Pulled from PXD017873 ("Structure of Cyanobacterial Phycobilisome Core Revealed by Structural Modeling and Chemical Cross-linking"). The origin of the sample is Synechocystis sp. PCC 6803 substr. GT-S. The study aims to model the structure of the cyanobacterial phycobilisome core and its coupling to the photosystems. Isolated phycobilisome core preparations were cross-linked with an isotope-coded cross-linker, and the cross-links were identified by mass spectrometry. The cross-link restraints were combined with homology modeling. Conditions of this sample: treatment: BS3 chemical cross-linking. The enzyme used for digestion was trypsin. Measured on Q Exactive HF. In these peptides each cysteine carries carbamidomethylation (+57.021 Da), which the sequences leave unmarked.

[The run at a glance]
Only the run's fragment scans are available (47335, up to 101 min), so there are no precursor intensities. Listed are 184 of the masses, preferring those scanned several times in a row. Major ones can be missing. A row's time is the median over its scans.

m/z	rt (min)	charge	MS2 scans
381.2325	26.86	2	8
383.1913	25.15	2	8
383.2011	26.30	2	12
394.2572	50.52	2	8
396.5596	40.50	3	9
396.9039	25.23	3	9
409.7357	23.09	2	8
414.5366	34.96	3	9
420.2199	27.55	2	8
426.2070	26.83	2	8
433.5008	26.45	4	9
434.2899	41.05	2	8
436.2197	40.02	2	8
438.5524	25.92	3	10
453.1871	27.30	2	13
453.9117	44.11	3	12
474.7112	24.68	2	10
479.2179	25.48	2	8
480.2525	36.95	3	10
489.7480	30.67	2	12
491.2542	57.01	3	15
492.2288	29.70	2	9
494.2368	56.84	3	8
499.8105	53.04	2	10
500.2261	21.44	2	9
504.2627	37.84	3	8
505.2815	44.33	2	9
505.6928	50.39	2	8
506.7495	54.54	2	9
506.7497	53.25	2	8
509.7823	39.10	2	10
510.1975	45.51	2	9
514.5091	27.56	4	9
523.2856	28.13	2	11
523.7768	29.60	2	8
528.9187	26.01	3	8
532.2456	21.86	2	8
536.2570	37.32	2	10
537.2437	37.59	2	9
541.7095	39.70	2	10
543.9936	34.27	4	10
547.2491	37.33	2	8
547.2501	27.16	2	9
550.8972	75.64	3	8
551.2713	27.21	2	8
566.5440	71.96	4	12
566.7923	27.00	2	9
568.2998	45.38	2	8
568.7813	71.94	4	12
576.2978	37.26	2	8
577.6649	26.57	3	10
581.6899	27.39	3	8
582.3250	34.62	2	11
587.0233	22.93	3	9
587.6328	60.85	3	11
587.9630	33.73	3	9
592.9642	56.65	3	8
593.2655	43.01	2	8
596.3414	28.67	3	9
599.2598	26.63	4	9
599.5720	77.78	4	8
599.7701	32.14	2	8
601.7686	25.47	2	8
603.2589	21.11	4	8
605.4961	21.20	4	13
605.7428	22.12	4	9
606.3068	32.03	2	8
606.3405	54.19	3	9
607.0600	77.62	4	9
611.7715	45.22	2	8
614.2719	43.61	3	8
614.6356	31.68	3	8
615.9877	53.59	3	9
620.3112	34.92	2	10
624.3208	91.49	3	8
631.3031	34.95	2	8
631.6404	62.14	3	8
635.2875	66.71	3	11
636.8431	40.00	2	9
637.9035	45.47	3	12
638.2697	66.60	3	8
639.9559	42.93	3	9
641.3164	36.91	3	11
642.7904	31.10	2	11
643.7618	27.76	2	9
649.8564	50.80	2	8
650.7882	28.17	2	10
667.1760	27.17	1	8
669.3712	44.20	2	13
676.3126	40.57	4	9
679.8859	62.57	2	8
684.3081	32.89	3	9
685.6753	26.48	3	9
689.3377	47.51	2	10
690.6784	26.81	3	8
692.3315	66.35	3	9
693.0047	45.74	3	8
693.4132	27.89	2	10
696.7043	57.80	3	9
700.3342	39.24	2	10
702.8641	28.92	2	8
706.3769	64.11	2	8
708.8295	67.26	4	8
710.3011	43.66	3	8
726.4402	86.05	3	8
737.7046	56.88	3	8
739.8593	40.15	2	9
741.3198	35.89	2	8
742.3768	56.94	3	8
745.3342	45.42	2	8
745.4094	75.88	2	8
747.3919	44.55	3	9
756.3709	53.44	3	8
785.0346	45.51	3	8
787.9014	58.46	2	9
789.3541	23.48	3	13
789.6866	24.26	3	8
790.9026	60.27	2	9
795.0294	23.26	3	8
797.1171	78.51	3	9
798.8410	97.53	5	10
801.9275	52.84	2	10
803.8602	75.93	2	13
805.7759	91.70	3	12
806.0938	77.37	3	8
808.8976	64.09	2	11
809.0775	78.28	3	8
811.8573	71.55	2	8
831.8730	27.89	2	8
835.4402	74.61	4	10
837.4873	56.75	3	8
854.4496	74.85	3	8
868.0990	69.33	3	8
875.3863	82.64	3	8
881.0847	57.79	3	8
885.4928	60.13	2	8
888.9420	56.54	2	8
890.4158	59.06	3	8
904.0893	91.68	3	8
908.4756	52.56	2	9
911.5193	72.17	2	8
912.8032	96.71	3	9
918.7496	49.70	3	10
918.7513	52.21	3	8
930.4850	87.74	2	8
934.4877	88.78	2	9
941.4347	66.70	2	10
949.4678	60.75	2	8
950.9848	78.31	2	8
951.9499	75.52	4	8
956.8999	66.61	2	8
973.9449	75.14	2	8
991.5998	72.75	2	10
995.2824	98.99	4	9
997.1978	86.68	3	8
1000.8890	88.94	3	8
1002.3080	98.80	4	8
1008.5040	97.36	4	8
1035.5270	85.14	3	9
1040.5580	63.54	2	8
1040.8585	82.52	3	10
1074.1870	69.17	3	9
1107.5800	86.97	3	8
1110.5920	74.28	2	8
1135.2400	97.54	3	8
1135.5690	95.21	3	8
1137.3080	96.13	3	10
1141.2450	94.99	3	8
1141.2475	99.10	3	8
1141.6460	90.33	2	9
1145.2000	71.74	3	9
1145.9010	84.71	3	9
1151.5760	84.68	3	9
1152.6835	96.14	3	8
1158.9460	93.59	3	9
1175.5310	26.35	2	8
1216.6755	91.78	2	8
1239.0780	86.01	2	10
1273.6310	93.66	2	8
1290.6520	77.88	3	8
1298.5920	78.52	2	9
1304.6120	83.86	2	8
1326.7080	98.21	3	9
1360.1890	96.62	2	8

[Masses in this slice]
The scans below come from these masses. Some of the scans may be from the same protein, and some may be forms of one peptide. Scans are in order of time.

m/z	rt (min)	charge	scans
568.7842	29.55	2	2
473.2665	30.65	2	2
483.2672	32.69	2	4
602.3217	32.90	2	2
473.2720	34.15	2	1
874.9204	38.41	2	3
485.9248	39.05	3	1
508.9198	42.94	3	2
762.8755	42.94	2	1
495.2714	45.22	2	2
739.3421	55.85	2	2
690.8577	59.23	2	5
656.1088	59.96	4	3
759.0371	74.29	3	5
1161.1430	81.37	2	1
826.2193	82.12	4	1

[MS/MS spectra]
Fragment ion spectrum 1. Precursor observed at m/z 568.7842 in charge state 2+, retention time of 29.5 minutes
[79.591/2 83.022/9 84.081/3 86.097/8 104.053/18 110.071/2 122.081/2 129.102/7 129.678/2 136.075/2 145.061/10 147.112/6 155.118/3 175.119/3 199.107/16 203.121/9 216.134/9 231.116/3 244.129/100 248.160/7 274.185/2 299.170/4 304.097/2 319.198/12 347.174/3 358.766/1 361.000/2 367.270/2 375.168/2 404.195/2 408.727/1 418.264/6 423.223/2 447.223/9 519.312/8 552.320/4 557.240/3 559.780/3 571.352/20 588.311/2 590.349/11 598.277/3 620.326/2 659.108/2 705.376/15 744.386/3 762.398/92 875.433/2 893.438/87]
What each peak is: 147.112 is y1 +K, 248.160 is y2 +T, 319.198 is y3 +A, 418.264 is y4 +V, 519.312 is y5 +T, 590.349 is y6 +A, 705.376 is y7 +D, 762.398 is y8 +G, 893.438 is y9 +M, 447.223 is y9++, 145.061 is b2 +SG, 244.129 is b3 +V, 375.168 is b4 +M, 129.102 is y1-H2O, 744.386 is y8-H2O, 875.433 is y9-H2O, 216.134 is a3, 347.174 is a4, 559.780 is parent-H2O++, 203.121 is int(VM-CO), 231.116 is int(VM), 304.097 is int(MGD), 84.081 is immonium K-NH3, 104.053 is immonium M
Top hit: SGVMGDATVATK - 99%
Source protein: Creatinine amidohydrolase (slr0596, P74740)

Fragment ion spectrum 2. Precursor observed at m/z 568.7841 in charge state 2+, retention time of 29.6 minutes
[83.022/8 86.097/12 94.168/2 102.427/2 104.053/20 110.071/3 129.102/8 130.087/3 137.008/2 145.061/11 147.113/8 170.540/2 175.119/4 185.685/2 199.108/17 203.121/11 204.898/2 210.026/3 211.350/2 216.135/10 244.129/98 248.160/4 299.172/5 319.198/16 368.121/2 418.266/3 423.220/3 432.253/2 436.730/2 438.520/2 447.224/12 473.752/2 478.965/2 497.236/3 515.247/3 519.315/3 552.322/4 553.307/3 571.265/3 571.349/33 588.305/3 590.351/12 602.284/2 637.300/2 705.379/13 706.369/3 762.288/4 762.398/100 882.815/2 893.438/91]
Same precursor as scan 1 and at about the same time. Shared peaks include scan 1's y3, y4, y5, y6, y7, y8, y9 and y9++.
What each peak is: 147.113 is y1 +K, 248.160 is y2 +T, 319.198 is y3 +A, 418.266 is y4 +V, 519.315 is y5 +T, 590.351 is y6 +A, 705.379 is y7 +D, 762.398 is y8 +G, 893.438 is y9 +M, 447.224 is y9++, 145.061 is b2 +SG, 244.129 is b3 +V, 129.102 is y1-H2O, 130.087 is y1-NH3, 216.135 is a3, 104.053 is immonium M
Top hit: SGVMGDATVATK - 99%
Source protein: Creatinine amidohydrolase (slr0596, P74740)

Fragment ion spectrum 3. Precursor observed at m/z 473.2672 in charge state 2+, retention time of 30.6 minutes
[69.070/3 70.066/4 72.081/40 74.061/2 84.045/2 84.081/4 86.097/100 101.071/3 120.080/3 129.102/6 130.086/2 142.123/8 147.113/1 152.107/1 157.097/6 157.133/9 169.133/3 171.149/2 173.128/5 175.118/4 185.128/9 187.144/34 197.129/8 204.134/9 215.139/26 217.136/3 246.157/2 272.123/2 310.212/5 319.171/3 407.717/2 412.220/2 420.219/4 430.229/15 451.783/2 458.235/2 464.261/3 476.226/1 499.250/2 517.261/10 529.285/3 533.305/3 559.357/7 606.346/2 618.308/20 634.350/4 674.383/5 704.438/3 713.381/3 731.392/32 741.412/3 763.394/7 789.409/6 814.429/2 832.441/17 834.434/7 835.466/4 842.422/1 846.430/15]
What each peak is: 147.113 is y1 +K, 204.134 is y2 +G, 430.229 is y4 +PE, 517.261 is y5 +S, 618.308 is y6 +T, 731.392 is y7 +L, 832.441 is y8 +T, 215.139 is b2 +IT, 129.102 is y1-H2O, 130.086 is y1-NH3, 412.220 is y4-H2O, 499.250 is y5-H2O, 713.381 is y7-H2O, 814.429 is y8-H2O, 407.717 is y8-H2O++, 197.129 is b2-H2O, 310.212 is b3-H2O, 187.144 is a2, 464.261 is parent-H2O++, 70.066 is immonium P, 74.061 is immonium T, 84.045 is immonium E-H2O, 84.081 is immonium K-NH3, 86.097 is immonium L/I
Top hit: ITLTSPEGK - 99%
Source protein: Sll1358 protein (sll1358, P73510)
Probably mixed in: IAETLTGSR (2+), giving 175.118 is y1, 185.128 is b2, 319.171 is y3, 420.219 is y4, 533.305 is y5, 634.350 is y6, 763.394 is y7, 834.434 is y8

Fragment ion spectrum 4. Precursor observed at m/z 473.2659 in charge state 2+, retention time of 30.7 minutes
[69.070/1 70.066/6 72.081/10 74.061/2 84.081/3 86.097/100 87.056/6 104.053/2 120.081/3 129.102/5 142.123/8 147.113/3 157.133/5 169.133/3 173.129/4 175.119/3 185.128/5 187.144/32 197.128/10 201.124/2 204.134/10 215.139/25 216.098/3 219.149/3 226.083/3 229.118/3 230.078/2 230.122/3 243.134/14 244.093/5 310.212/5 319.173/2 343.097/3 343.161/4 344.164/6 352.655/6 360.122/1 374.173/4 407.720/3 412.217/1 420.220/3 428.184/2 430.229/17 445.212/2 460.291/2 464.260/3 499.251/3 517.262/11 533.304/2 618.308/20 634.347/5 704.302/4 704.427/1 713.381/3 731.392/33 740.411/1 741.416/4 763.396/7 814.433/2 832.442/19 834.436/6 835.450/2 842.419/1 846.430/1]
Same precursor as scan 3 and at about the same time. Shared peaks include that scan's b2, y1, y2, y4, y5, y6, y7 and y8.
What each peak is: 147.113 is y1 +K, 204.134 is y2 +G, 430.229 is y4 +PE, 517.262 is y5 +S, 618.308 is y6 +T, 731.392 is y7 +L, 832.442 is y8 +T, 215.139 is b2 +IT, 129.102 is y1-H2O, 412.217 is y4-H2O, 499.251 is y5-H2O, 713.381 is y7-H2O, 814.433 is y8-H2O, 407.720 is y8-H2O++, 197.128 is b2-H2O, 310.212 is b3-H2O, 187.144 is a2, 464.260 is parent-H2O++, 70.066 is immonium P, 74.061 is immonium T, 84.081 is immonium K-NH3, 86.097 is immonium L/I
Top hit: ITLTSPEGK - 99%
Source protein: Sll1358 protein (sll1358, P73510)
Probably mixed in: IAETLTGSR (2+), giving 175.119 is y1, 185.128 is b2, 319.173 is y3, 420.220 is y4, 533.304 is y5, 634.347 is y6, 763.396 is y7, 834.436 is y8

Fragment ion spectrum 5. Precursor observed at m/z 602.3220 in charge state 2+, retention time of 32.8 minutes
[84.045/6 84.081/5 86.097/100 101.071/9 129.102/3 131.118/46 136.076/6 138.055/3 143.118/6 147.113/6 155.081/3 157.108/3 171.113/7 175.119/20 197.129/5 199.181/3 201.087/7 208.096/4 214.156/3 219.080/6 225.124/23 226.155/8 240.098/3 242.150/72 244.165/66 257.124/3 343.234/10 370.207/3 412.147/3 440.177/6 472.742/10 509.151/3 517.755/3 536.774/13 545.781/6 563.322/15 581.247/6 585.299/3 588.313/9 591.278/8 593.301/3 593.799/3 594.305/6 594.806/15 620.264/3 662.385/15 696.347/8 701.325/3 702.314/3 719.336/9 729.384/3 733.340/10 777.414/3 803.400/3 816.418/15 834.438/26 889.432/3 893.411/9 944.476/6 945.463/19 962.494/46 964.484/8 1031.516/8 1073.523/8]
What each peak is: 147.113 is y1 +K, 244.165 is y2 +P, 343.234 is y3 +V, 563.322 is y5 +GY, 662.385 is y6 +V, 777.414 is y7 +D, 834.438 is y8 +G, 962.494 is y9 +Q, 545.781 is y10++ +Q, 242.150 is b2 +LQ, 370.207 is b3 +Q, 129.102 is y1-H2O, 226.155 is y2-H2O, 816.418 is y8-H2O, 944.476 is y9-H2O, 945.463 is y9-NH3, 472.742 is y9-H2O++, 1073.523 is y10-NH3, 536.774 is y10-H2O++, 225.124 is b2-NH3, 214.156 is a2, 197.129 is int(VP), 257.124 is int(QQ), 84.045 is immonium Q-NH3, 84.081 is immonium K-NH3, 86.097 is immonium L/I, 101.071 is immonium Q, 136.076 is immonium Y
Top hit: LQQGDVGYVPK - 99%
Source protein: Sll1358 protein (sll1358, P73510)

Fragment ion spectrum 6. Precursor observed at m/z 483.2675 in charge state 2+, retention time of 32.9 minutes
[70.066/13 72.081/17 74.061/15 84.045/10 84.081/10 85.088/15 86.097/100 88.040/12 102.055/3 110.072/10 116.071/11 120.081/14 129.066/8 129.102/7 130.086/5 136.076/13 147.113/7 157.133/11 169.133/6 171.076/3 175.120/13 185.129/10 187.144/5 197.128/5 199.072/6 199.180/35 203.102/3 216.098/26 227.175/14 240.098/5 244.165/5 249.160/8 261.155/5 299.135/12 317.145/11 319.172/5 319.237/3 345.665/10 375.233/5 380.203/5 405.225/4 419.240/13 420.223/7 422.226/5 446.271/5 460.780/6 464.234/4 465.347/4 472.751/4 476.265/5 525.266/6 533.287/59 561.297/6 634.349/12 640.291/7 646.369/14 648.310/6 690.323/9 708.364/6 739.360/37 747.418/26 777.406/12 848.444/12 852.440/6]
What each peak is: 175.120 is y1 +R, 405.225 is y3 +VM, 476.265 is y4 +A, 533.287 is y5 +G, 646.369 is y6 +I, 747.418 is y7 +T, 216.098 is b2 +TN, 317.145 is b3 +T, 422.226 is y8-H2O++, 199.072 is b2-NH3, 299.135 is b3-H2O, 74.061 is a1, 472.751 is parent-H2O++, 129.066 is int(GA), 72.081 is immonium V, 86.097 is immonium L/I
Top hit: TNTIGAVMR selected as M+3 - 90%
Source protein: Asparagine--tRNA ligase (asnS, P52276)

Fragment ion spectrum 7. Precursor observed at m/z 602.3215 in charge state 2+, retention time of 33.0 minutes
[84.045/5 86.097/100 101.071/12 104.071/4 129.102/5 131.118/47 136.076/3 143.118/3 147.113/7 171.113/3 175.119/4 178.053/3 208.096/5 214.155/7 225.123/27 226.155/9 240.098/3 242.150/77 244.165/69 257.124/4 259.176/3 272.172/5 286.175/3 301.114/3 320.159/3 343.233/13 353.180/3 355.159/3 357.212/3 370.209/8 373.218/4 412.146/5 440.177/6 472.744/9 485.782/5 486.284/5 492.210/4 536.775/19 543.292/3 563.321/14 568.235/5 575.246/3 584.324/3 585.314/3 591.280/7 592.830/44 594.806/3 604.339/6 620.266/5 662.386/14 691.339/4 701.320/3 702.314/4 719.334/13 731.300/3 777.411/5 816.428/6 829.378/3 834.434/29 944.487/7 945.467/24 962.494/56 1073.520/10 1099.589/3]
Same precursor as scan 5 and at about the same time. Shared peaks include that scan's y1, y2, y3, y5, y6, y7, y8 and y9.
What each peak is: 147.113 is y1 +K, 244.165 is y2 +P, 343.233 is y3 +V, 563.321 is y5 +GY, 662.386 is y6 +V, 777.411 is y7 +D, 834.434 is y8 +G, 962.494 is y9 +Q, 242.150 is b2 +LQ, 370.209 is b3 +Q, 129.102 is y1-H2O, 226.155 is y2-H2O, 816.428 is y8-H2O, 944.487 is y9-H2O, 945.467 is y9-NH3, 472.744 is y9-H2O++, 1073.520 is y10-NH3, 536.775 is y10-H2O++, 225.123 is b2-NH3, 353.180 is b3-NH3, 214.155 is a2, 257.124 is int(QQ), 301.114 is int(QGD), 320.159 is int(VGY), 84.045 is immonium Q-NH3, 86.097 is immonium L/I, 101.071 is immonium Q, 136.076 is immonium Y
Top hit: LQQGDVGYVPK - 99%
Source protein: Sll1358 protein (sll1358, P73510)

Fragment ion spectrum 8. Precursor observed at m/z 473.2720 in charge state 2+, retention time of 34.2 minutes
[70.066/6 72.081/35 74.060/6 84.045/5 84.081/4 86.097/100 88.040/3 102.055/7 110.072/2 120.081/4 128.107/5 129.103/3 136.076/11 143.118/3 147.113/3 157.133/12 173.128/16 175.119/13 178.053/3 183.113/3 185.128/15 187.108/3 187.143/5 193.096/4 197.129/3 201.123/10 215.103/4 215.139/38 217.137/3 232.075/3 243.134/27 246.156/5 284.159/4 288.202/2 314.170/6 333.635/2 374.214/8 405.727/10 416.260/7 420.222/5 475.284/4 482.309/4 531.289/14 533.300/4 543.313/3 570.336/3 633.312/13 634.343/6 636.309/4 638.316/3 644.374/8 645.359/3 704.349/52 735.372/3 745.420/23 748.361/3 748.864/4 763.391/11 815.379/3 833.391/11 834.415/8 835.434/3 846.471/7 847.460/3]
What each peak is: 175.119 is y1 +R, 416.260 is y3 +LQ, 531.289 is y4 +D, 644.374 is y5 +L, 745.420 is y6 +T, 846.471 is y7 +T, 201.123 is b2 +VT, 183.113 is b2-H2O, 284.159 is b3-H2O, 173.128 is a2, 72.081 is immonium V, 74.060 is immonium T, 84.045 is immonium Q-NH3, 86.097 is immonium L/I, 88.040 is immonium D
Top hit: VTTLDLQR - 99%
Source protein: Asparagine--tRNA ligase (asnS, P52276)

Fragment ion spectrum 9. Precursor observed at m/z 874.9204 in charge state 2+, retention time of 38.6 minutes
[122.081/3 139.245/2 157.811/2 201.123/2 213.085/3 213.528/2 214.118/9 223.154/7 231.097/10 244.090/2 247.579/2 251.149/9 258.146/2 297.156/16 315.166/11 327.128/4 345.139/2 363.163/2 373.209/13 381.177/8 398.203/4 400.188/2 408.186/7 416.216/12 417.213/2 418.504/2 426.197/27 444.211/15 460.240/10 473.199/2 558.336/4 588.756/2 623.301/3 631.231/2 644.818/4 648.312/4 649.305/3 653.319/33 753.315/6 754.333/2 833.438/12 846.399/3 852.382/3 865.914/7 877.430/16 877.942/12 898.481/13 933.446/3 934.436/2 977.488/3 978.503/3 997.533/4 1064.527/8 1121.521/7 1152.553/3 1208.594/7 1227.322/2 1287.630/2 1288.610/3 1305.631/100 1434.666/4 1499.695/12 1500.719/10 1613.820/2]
What each peak is: no assignments
Top hit: no peptide assigned

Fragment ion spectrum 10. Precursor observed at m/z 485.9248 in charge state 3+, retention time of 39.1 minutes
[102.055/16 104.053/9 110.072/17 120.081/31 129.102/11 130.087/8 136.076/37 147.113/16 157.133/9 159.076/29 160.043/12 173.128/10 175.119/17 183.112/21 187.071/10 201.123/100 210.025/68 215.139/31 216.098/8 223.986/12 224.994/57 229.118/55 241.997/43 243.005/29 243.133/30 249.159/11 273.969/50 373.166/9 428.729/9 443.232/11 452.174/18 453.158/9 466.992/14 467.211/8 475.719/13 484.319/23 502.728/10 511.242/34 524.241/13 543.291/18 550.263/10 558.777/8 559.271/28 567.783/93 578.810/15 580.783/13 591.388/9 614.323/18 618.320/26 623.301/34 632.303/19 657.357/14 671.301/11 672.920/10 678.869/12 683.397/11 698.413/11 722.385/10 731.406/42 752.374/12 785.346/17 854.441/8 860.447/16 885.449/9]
What each peak is: 147.113 is y1 +K, 722.385 is y6, 885.449 is y7 +Y, 443.232 is y7++, 543.291 is y9++ +SL, 578.810 is y10++ +A, 614.323 is y11++ +A, 229.118 is b2 +EV, 129.102 is y1-H2O, 130.087 is y1-NH3, 102.055 is a1, 201.123 is a2, 120.081 is immonium F, 136.076 is immonium Y
Top hit: EVAASLYQSGFRK - 99%
Source protein: Creatinine amidohydrolase (slr0596, P74740)

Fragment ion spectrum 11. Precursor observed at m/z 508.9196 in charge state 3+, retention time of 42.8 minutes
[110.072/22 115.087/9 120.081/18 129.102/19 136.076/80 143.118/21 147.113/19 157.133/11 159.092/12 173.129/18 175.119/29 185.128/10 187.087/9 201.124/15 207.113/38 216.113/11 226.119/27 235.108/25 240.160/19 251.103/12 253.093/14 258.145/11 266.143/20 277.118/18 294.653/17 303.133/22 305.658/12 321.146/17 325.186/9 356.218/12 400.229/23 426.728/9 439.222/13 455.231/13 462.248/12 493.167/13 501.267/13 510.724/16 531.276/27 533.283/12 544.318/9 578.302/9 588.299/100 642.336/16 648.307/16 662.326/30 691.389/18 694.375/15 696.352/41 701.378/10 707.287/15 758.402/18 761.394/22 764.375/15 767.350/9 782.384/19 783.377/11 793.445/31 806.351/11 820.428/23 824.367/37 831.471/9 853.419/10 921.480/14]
What each peak is: 147.113 is y1 +K, 531.276 is y5, 266.143 is y5++, 588.299 is y6 +G, 294.653 is y6++, 701.378 is y7 +I, 758.402 is y8 +G, 767.350 is b7, 824.367 is b8 +G, 129.102 is y1-H2O, 201.124 is y2-NH3, 806.351 is b8-H2O, 216.113 is a2, 325.186 is int(GIGP), 110.072 is immonium H, 159.092 is immonium W
Top hit: GWGHSIEGIGPDTAK - 90%
Source protein: Sll1358 protein (sll1358, P73510)

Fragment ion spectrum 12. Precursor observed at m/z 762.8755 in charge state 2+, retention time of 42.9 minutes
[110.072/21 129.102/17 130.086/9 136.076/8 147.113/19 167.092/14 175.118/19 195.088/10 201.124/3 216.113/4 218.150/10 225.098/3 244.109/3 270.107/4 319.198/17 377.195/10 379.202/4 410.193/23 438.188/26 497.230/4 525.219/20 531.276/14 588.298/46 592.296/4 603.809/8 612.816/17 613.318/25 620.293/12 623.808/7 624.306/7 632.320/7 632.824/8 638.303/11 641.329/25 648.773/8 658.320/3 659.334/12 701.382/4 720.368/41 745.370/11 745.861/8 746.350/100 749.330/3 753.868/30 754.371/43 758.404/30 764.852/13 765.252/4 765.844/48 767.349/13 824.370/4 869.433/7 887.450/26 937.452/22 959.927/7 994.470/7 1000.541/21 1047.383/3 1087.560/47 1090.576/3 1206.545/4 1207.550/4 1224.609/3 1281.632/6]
Same neutral mass as scan 11, in a different charge state and at about the same time. Recurring here: that scan's b7, b8, y1, y5, y6, y7 and y8.
What each peak is: 147.113 is y1 +K, 218.150 is y2 +A, 319.198 is y3 +T, 531.276 is y5 +PD, 588.298 is y6 +G, 701.382 is y7 +I, 758.404 is y8 +G, 887.450 is y9 +E, 1000.541 is y10 +I, 1087.560 is y11 +S, 1224.609 is y12 +H, 612.816 is y12++, 1281.632 is y13 +G, 641.329 is y13++, 244.109 is b2 +GW, 438.188 is b4 +GH, 525.219 is b5 +S, 638.303 is b6 +I, 767.349 is b7 +E, 824.370 is b8 +G, 937.452 is b9 +I, 994.470 is b10 +G, 1206.545 is b12 +PD, 129.102 is y1-H2O, 130.086 is y1-NH3, 201.124 is y2-NH3, 869.433 is y9-H2O, 603.809 is y12-H2O++, 632.320 is y13-H2O++, 620.293 is b6-H2O, 749.330 is b7-H2O, 216.113 is a2, 410.193 is a4, 753.868 is parent-H2O++, 754.371 is parent-NH3++, 167.092 is int(GH-CO), 195.088 is int(GH), 225.098 is int(HS), 270.107 is int(GPD), 110.072 is immonium H, 613.318 is y12++ iso1, 632.824 is y13-H2O++ iso1, 1207.550 is b12 iso1
Top hit: GWGHSIEGIGPDTAK - 99%
Source protein: Sll1358 protein (sll1358, P73510)

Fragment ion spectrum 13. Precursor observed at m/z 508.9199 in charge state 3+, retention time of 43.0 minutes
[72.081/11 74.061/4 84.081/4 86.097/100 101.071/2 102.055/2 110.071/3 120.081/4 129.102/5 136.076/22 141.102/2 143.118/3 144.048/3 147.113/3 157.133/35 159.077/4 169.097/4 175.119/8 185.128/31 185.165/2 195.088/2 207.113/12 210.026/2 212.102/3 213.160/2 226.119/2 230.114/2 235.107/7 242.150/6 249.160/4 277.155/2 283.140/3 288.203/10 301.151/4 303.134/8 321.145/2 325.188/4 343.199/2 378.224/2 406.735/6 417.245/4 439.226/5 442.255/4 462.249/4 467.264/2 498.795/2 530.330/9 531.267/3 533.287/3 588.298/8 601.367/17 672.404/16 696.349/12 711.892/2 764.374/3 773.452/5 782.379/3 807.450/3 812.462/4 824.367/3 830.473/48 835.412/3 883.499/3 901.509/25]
The same precursor as scan 11 and at about the same time. Shared peaks include that scan's b8, y1 and y6.
What each peak is: 147.113 is y1 +K, 74.061 is y1++, 588.298 is y6, 824.367 is b8, 129.102 is y1-H2O, 325.188 is int(GIGP), 84.081 is immonium K-NH3, 86.097 is immonium L/I, 102.055 is immonium E, 110.071 is immonium H
Top hit: GWGHSIEGIGPDTAK - 90%
Source protein: Sll1358 protein (sll1358, P73510)

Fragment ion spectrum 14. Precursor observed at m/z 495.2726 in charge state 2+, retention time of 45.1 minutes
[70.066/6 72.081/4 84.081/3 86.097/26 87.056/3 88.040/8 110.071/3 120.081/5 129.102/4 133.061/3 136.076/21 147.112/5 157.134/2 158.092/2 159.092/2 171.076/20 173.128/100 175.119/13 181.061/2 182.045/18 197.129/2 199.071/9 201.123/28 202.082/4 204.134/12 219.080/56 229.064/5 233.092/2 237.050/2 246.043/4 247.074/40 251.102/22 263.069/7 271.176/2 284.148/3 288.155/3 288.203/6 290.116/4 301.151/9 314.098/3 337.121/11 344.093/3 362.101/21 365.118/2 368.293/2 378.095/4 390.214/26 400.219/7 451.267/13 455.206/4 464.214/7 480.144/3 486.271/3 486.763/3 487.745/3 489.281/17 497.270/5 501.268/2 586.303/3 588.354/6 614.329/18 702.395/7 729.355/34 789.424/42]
What each peak is: 147.112 is y1 +K, 204.134 is y2 +G, 390.214 is y3 +W, 489.281 is y4 +V, 588.354 is y5 +V, 702.395 is y6 +N, 789.424 is y7 +S, 201.123 is b2 +SL, 288.155 is b3 +S, 501.268 is b5 +NV, 129.102 is y1-H2O, 173.128 is a2, 486.271 is parent-H2O++, 486.763 is parent-NH3++, 301.151 is int(SNV), 400.219 is int(SNVV), 72.081 is immonium V, 84.081 is immonium K-NH3, 86.097 is immonium L/I, 87.056 is immonium N, 159.092 is immonium W
Top hit: SLSNVVWGK - 99%
Source protein: Sll1358 protein (sll1358, P73510)
Probably mixed in: DM(+15.99)DYYLR (2+), giving 175.119 is y1, 263.069 is b2, 288.203 is y2, 378.095 is b3, 451.267 is y3, 614.329 is y4, 729.355 is y5

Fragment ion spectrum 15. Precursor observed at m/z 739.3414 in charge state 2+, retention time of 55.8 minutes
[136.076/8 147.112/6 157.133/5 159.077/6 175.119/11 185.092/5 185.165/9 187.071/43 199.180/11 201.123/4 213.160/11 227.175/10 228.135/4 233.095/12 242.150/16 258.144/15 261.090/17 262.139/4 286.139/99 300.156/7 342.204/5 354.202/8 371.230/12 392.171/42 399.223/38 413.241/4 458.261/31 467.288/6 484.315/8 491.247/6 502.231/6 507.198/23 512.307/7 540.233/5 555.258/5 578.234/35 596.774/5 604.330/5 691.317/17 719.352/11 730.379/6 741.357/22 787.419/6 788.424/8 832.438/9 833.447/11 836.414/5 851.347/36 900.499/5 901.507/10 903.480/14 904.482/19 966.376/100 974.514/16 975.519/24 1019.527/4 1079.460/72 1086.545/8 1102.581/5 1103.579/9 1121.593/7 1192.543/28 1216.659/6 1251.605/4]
What each peak is: 175.119 is y1 +R, 392.171 is y3 +GC, 507.198 is y4 +D, 578.234 is y5 +A, 691.317 is y6 +L, 851.347 is y7 +C, 966.376 is y8 +D, 1079.460 is y9 +L, 540.233 is y9++, 1192.543 is y10 +L, 596.774 is y10++, 187.071 is b2 +GE, 286.139 is b3 +V, 399.223 is b4 +L, 512.307 is b5 +L, 159.077 is a2, 258.144 is a3, 371.230 is a4, 484.315 is a5, 185.165 is int(VL-CO), 199.180 is int(LL-CO), 213.160 is int(VL), 227.175 is int(LL), 300.156 is int(LAD), 342.204 is int(EVL), 502.231 is int(LLDC)
Top hit: GEVLLDCLADGCR - 99%
Source protein: Creatinine amidohydrolase (slr0596, P74740)

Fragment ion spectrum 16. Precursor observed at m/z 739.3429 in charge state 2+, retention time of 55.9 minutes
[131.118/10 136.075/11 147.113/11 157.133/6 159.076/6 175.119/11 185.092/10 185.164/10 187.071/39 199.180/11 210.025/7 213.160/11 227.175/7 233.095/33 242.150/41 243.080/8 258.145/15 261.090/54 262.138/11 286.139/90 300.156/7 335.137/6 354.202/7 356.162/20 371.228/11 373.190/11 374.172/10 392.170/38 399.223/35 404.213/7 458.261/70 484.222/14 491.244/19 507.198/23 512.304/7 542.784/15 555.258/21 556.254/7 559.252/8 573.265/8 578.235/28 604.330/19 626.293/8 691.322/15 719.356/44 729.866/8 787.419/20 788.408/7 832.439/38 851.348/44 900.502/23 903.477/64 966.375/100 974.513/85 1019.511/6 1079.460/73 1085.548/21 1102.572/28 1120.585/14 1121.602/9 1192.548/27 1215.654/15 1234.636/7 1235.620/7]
The same precursor as scan 15 and at about the same time. Recurring here: scan 15's y3, y4, y5, y6, y7, y8, y9 and y10.
What each peak is: 175.119 is y1 +R, 392.170 is y3 +GC, 507.198 is y4 +D, 578.235 is y5 +A, 691.322 is y6 +L, 851.348 is y7 +C, 966.375 is y8 +D, 1079.460 is y9 +L, 1192.548 is y10 +L, 187.071 is b2 +GE, 286.139 is b3 +V, 399.223 is b4 +L, 512.304 is b5 +L, 159.076 is a2, 258.145 is a3, 371.228 is a4, 300.156 is int(LAD)
Top hit: GEVLLDCLADGCR - 99%
Source protein: Creatinine amidohydrolase (slr0596, P74740)

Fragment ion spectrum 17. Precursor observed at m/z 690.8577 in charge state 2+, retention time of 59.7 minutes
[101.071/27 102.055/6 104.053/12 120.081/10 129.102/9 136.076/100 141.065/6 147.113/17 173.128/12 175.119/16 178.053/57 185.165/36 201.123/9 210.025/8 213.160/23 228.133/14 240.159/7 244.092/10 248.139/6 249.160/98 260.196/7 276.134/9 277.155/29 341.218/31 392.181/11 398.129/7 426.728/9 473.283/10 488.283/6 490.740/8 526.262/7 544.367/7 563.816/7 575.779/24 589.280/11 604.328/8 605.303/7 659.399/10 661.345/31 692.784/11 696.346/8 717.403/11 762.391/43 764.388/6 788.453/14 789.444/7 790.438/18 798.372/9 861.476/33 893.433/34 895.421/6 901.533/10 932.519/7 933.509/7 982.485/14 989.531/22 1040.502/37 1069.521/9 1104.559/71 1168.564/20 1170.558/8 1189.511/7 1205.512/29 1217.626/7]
What each peak is: 175.119 is y1 +R, 473.283 is y4 +ANI, 604.328 is y5 +M, 661.345 is y6 +G, 762.391 is y7 +T, 893.433 is y8 +M, 1040.502 is y9 +F, 1168.564 is y10 +Q, 213.160 is b2 +IV, 341.218 is b3 +Q, 488.283 is b4 +F, 575.779 is y10-H2O++, 185.165 is a2, 101.071 is immonium Q, 104.053 is immonium M, 120.081 is immonium F
Top hit: IVQFMTGMANIR - 99%
Source protein: Asparagine--tRNA ligase (asnS, P52276)

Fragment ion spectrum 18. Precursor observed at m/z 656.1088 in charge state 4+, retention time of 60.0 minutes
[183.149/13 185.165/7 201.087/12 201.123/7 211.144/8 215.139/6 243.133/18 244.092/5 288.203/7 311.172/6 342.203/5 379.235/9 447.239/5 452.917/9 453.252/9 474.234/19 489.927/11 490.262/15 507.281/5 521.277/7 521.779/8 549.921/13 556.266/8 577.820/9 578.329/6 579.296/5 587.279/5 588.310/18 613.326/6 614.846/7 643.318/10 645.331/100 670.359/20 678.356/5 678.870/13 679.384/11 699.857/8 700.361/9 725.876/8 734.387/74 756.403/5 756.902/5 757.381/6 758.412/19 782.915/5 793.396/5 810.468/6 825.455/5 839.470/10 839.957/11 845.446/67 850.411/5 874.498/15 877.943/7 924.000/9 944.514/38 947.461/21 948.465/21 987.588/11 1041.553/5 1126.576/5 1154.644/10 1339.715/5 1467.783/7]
What each peak is: 288.203 is y2 +LR, 588.310 is y5 +GNE, 645.331 is y6 +G, 758.412 is y7 +L, 845.446 is y8 +S, 944.514 is y9 +V, 243.133 is b2 +IE, 342.203 is b3 +V, 1041.553 is b9, 521.277 is b9++, 577.820 is b10++ +L, 1339.715 is b12 +GQ, 670.359 is b12++, 447.239 is b12+++, 734.387 is b13++ +Q, 489.927 is b13+++, 782.915 is b14++ +P, 725.876 is b13-NH3++, 924.000 is b17-NH3++, 215.139 is a2, 183.149 is int(PL-CO), 201.123 is int(SL), 211.144 is int(PL), 244.092 is int(NE), 490.262 is b13+++ iso1, 521.779 is b9++ iso1
Top hit: IEVPHTHNLLGQQPLVSLGGNELR - 99%
Source protein: Sll1358 protein (sll1358, P73510)

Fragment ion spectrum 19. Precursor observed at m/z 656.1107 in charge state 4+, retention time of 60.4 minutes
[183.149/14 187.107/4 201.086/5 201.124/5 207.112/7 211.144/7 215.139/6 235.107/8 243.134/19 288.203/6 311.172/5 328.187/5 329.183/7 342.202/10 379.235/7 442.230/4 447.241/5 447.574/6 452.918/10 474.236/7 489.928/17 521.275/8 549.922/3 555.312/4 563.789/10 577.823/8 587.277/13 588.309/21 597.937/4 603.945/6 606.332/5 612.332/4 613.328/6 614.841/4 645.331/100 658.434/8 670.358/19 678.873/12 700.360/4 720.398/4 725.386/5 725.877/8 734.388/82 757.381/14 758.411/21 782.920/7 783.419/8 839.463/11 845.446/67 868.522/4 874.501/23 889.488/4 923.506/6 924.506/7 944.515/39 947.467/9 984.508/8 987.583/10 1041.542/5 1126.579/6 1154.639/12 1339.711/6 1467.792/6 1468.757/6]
Same precursor as scan 18 and at about the same time. Shared peaks include that scan's b13+++, b14++, y2, y5, y6, y7, y8 and y9.
What each peak is: 288.203 is y2 +LR, 588.309 is y5 +GNE, 645.331 is y6 +G, 758.411 is y7 +L, 845.446 is y8 +S, 944.515 is y9 +V, 243.134 is b2 +IE, 342.202 is b3 +V, 1041.542 is b9, 521.275 is b9++, 1154.639 is b10 +L, 577.823 is b10++, 606.332 is b11++ +G, 1339.711 is b12 +Q, 670.358 is b12++, 447.241 is b12+++, 734.388 is b13++ +Q, 489.928 is b13+++, 782.920 is b14++ +P, 839.463 is b15++ +L, 725.386 is b13-H2O++, 725.877 is b13-NH3++, 923.506 is b17-H2O++, 215.139 is a2, 183.149 is int(PL-CO), 187.107 is int(VS), 201.124 is int(SL), 211.144 is int(PL), 447.574 is b12+++ iso1, 783.419 is b14++ iso1
Top hit: IEVPHTHNLLGQQPLVSLGGNELR - 99%
Source protein: Sll1358 protein (sll1358, P73510)

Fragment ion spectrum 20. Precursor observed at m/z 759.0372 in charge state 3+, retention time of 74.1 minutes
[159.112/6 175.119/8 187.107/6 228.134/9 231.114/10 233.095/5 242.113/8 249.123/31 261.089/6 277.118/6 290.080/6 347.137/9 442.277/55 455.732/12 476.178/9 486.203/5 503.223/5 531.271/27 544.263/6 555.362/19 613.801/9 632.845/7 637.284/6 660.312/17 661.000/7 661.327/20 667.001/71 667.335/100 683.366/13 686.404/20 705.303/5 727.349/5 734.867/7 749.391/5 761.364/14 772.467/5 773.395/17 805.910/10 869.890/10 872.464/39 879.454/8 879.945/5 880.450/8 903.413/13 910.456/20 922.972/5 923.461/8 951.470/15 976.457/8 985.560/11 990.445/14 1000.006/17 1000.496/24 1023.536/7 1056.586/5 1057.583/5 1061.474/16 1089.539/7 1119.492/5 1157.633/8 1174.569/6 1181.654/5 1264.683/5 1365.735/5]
What each peak is: 175.119 is y1 +R, 531.271 is y5, 660.312 is y6 +E, 773.395 is y7 +L, 910.456 is y8 +H, 455.732 is y8++, 1023.536 is y9 +I, 1264.683 is y12 +GAL, 632.845 is y12++, 1365.735 is y13 +T, 683.366 is y13++, 805.910 is y15++ +NM, 879.454 is y16++ +F, 951.470 is y18++ +GS, 1000.006 is y19++ +P, 667.001 is y19+++, 277.118 is b2 +EF, 249.123 is a2, 242.113 is int(PGS), 503.223 is int(PGSFN), 667.335 is y19+++ iso1
Top hit: EFPGSFNMTGALIHLEPGAMR - 99%
Source protein: Sll1358 protein (sll1358, P73510)
Probably mixed in: SVCEPM(+15.99)QTGITAIDAMIPIGR (3+), giving 187.107 is b2, 347.137 is b3, 442.277 is y4, 476.178 is b4, 555.362 is y5, 686.404 is y6, 872.464 is y8, 1056.586 is y10, 1157.633 is y11

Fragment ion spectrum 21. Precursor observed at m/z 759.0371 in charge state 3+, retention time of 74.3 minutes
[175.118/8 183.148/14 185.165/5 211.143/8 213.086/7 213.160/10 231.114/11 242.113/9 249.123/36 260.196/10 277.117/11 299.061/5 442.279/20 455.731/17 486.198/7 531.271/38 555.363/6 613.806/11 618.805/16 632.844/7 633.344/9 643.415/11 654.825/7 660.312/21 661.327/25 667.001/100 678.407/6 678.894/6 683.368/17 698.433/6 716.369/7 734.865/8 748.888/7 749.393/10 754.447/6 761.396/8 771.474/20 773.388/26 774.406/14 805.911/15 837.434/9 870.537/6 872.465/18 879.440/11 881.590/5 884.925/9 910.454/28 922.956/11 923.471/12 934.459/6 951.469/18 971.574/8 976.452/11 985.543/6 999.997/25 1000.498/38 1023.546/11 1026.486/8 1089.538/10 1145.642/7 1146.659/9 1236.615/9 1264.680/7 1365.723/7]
The same precursor as scan 20 and at about the same time. The peaks in common include scan 20's y12++, y13, y13++, y15++, y16++, y18++, y19++ and y19+++.
What each peak is: 175.118 is y1 +R, 531.271 is y5, 660.312 is y6 +E, 773.388 is y7 +L, 910.454 is y8 +H, 455.731 is y8++, 1023.546 is y9 +I, 1264.680 is y12 +GAL, 632.844 is y12++, 1365.723 is y13 +T, 683.368 is y13++, 748.888 is y14++ +M, 805.911 is y15++ +N, 879.440 is y16++ +F, 922.956 is y17++ +S, 951.469 is y18++ +G, 999.997 is y19++ +P, 667.001 is y19+++, 277.117 is b2 +EF, 249.123 is a2, 242.113 is int(PGS), 633.344 is y12++ iso1, 749.393 is y14++ iso1, 1000.498 is y19++ iso1
Top hit: EFPGSFNMTGALIHLEPGAMR - 99%
Source protein: Sll1358 protein (sll1358, P73510)

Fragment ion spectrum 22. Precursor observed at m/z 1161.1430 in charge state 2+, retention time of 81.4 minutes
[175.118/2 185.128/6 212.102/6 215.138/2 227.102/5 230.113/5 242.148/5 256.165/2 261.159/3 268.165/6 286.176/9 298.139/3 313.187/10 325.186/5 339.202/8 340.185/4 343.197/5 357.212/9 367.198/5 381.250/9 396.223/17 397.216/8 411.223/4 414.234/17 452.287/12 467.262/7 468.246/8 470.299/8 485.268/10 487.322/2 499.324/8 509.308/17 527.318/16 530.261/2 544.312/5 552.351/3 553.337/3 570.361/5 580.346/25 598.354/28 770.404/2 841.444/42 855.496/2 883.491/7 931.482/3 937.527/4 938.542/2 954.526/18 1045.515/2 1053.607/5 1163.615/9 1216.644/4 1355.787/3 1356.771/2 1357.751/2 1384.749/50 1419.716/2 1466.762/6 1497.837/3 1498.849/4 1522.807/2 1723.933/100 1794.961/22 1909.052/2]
What each peak is: 367.198 is y3 +YGK, 530.261 is y4 +Y, 841.444 is y7 +PTL, 954.526 is y8 +L, 1053.607 is y9 +V, 1384.749 is y12 +PAY, 1497.837 is y13 +I, 1723.933 is y15 +PE, 1794.961 is y16 +A, 185.128 is b2 +AL, 313.187 is b3 +Q, 414.234 is b4 +T, 527.318 is b5 +L, 598.354 is b6 +A, 937.527 is b9 +PEI, 396.223 is b4-H2O, 509.308 is b5-H2O, 580.346 is b6-H2O, 499.324 is a5, 570.361 is a6, 212.102 is int(QT-H2O), 215.138 is int(TL), 227.102 is int(PE), 230.113 is int(QT), 242.148 is int(LQ), 268.165 is int(TLA-H2O), 286.176 is int(TLA), 298.139 is int(APE), 325.186 is int(LQT-H2O), 340.185 is int(PEI), 343.197 is int(LQT), 411.223 is int(LAPE), 544.312 is int(PAYVL), 1498.849 is y13 iso1
Top hit: ALQTLAPEIPAYVLPTLYYGK - 99%
Source protein: Creatinine amidohydrolase (slr0596, P74740)

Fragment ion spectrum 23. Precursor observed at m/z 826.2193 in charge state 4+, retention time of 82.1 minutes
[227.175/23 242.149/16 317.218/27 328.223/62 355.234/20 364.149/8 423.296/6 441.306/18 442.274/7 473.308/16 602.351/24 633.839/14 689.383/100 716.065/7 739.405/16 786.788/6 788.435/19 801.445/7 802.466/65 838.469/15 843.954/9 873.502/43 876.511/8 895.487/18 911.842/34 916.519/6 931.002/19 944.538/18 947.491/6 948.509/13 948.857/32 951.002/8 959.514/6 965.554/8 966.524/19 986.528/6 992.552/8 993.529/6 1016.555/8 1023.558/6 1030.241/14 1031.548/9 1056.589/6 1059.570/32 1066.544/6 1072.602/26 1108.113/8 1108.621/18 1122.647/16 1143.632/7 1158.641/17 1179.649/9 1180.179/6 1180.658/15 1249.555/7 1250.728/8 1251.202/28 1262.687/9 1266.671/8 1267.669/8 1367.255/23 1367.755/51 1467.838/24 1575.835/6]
What each peak is: 317.218 is y3 +LGK, 473.308 is y5 +GV, 602.351 is y6 +E, 689.383 is y7 +S, 802.466 is y8 +I, 873.502 is y9 +A, 944.538 is y10 +A, 1059.570 is y11 +D, 1158.641 is y12 +V, 1467.838 is y15 +PLV, 1367.255 is y27++, 911.842 is y27+++, 328.223 is b3 +TII, 441.306 is b4 +I, 966.524 is b18++, 1072.602 is b20++ +LV, 1179.649 is b22++ +VD, 786.788 is b22+++, 423.296 is b4-H2O, 227.175 is int(II), 242.149 is int(IQ), 355.234 is int(IIQ), 1367.755 is y27++ iso1
Top hit: TIIIQPLGSIEQHGPHLPLVVDAAISEGVLGK - 90%
Source protein: Creatinine amidohydrolase (slr0596, P74740)

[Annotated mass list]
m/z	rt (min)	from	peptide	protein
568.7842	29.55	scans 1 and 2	SGVMGDATVATK	Creatinine amidohydrolase (P74740)
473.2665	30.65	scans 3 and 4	ITLTSPEGK	Sll1358 protein (P73510)
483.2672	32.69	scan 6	TNTIGAVMR selected as M+3	asnS
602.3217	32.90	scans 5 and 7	LQQGDVGYVPK	Sll1358 protein (P73510)
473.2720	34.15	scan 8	VTTLDLQR	asnS
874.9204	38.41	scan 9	unknown	-
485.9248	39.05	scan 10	EVAASLYQSGFRK	Creatinine amidohydrolase (P74740)
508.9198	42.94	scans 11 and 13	GWGHSIEGIGPDTAK	Sll1358 protein (P73510)
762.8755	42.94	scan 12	GWGHSIEGIGPDTAK	Sll1358 protein (P73510)
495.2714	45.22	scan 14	SLSNVVWGK	Sll1358 protein (P73510)
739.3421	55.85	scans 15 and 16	GEVLLDCLADGCR	Creatinine amidohydrolase (P74740)
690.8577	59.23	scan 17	IVQFMTGMANIR	asnS
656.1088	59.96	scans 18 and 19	IEVPHTHNLLGQQPLVSLGGNELR	Sll1358 protein (P73510)
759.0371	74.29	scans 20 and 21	EFPGSFNMTGALIHLEPGAMR	Sll1358 protein (P73510)
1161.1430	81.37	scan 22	ALQTLAPEIPAYVLPTLYYGK	Creatinine amidohydrolase (P74740)
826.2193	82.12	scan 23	TIIIQPLGSIEQHGPHLPLVVDAAISEGVLGK	Creatinine amidohydrolase (P74740)

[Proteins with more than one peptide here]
- Scans 1, 2, 10, 15, 16, 22 and 23: 5 peptides of Creatinine amidohydrolase (slr0596, P74740). These scans cover residues 30-82, 106-118, 229-240 and 243-255 of its 273 residues.
- Scans 3, 4, 5, 7, 11, 12, 13, 14, 18, 19, 20 and 21: 6 peptides of Sll1358 protein (sll1358, P73510). These scans cover residues 41-49, 119-127, 144-158, 231-254, 260-280 and 315-325 of its 394 residues.
- Scans 6, 8 and 17: 3 peptides of Asparagine--tRNA ligase (asnS, P52276). These scans cover residues 128-136, 176-183 and 437-448 of its 462 residues.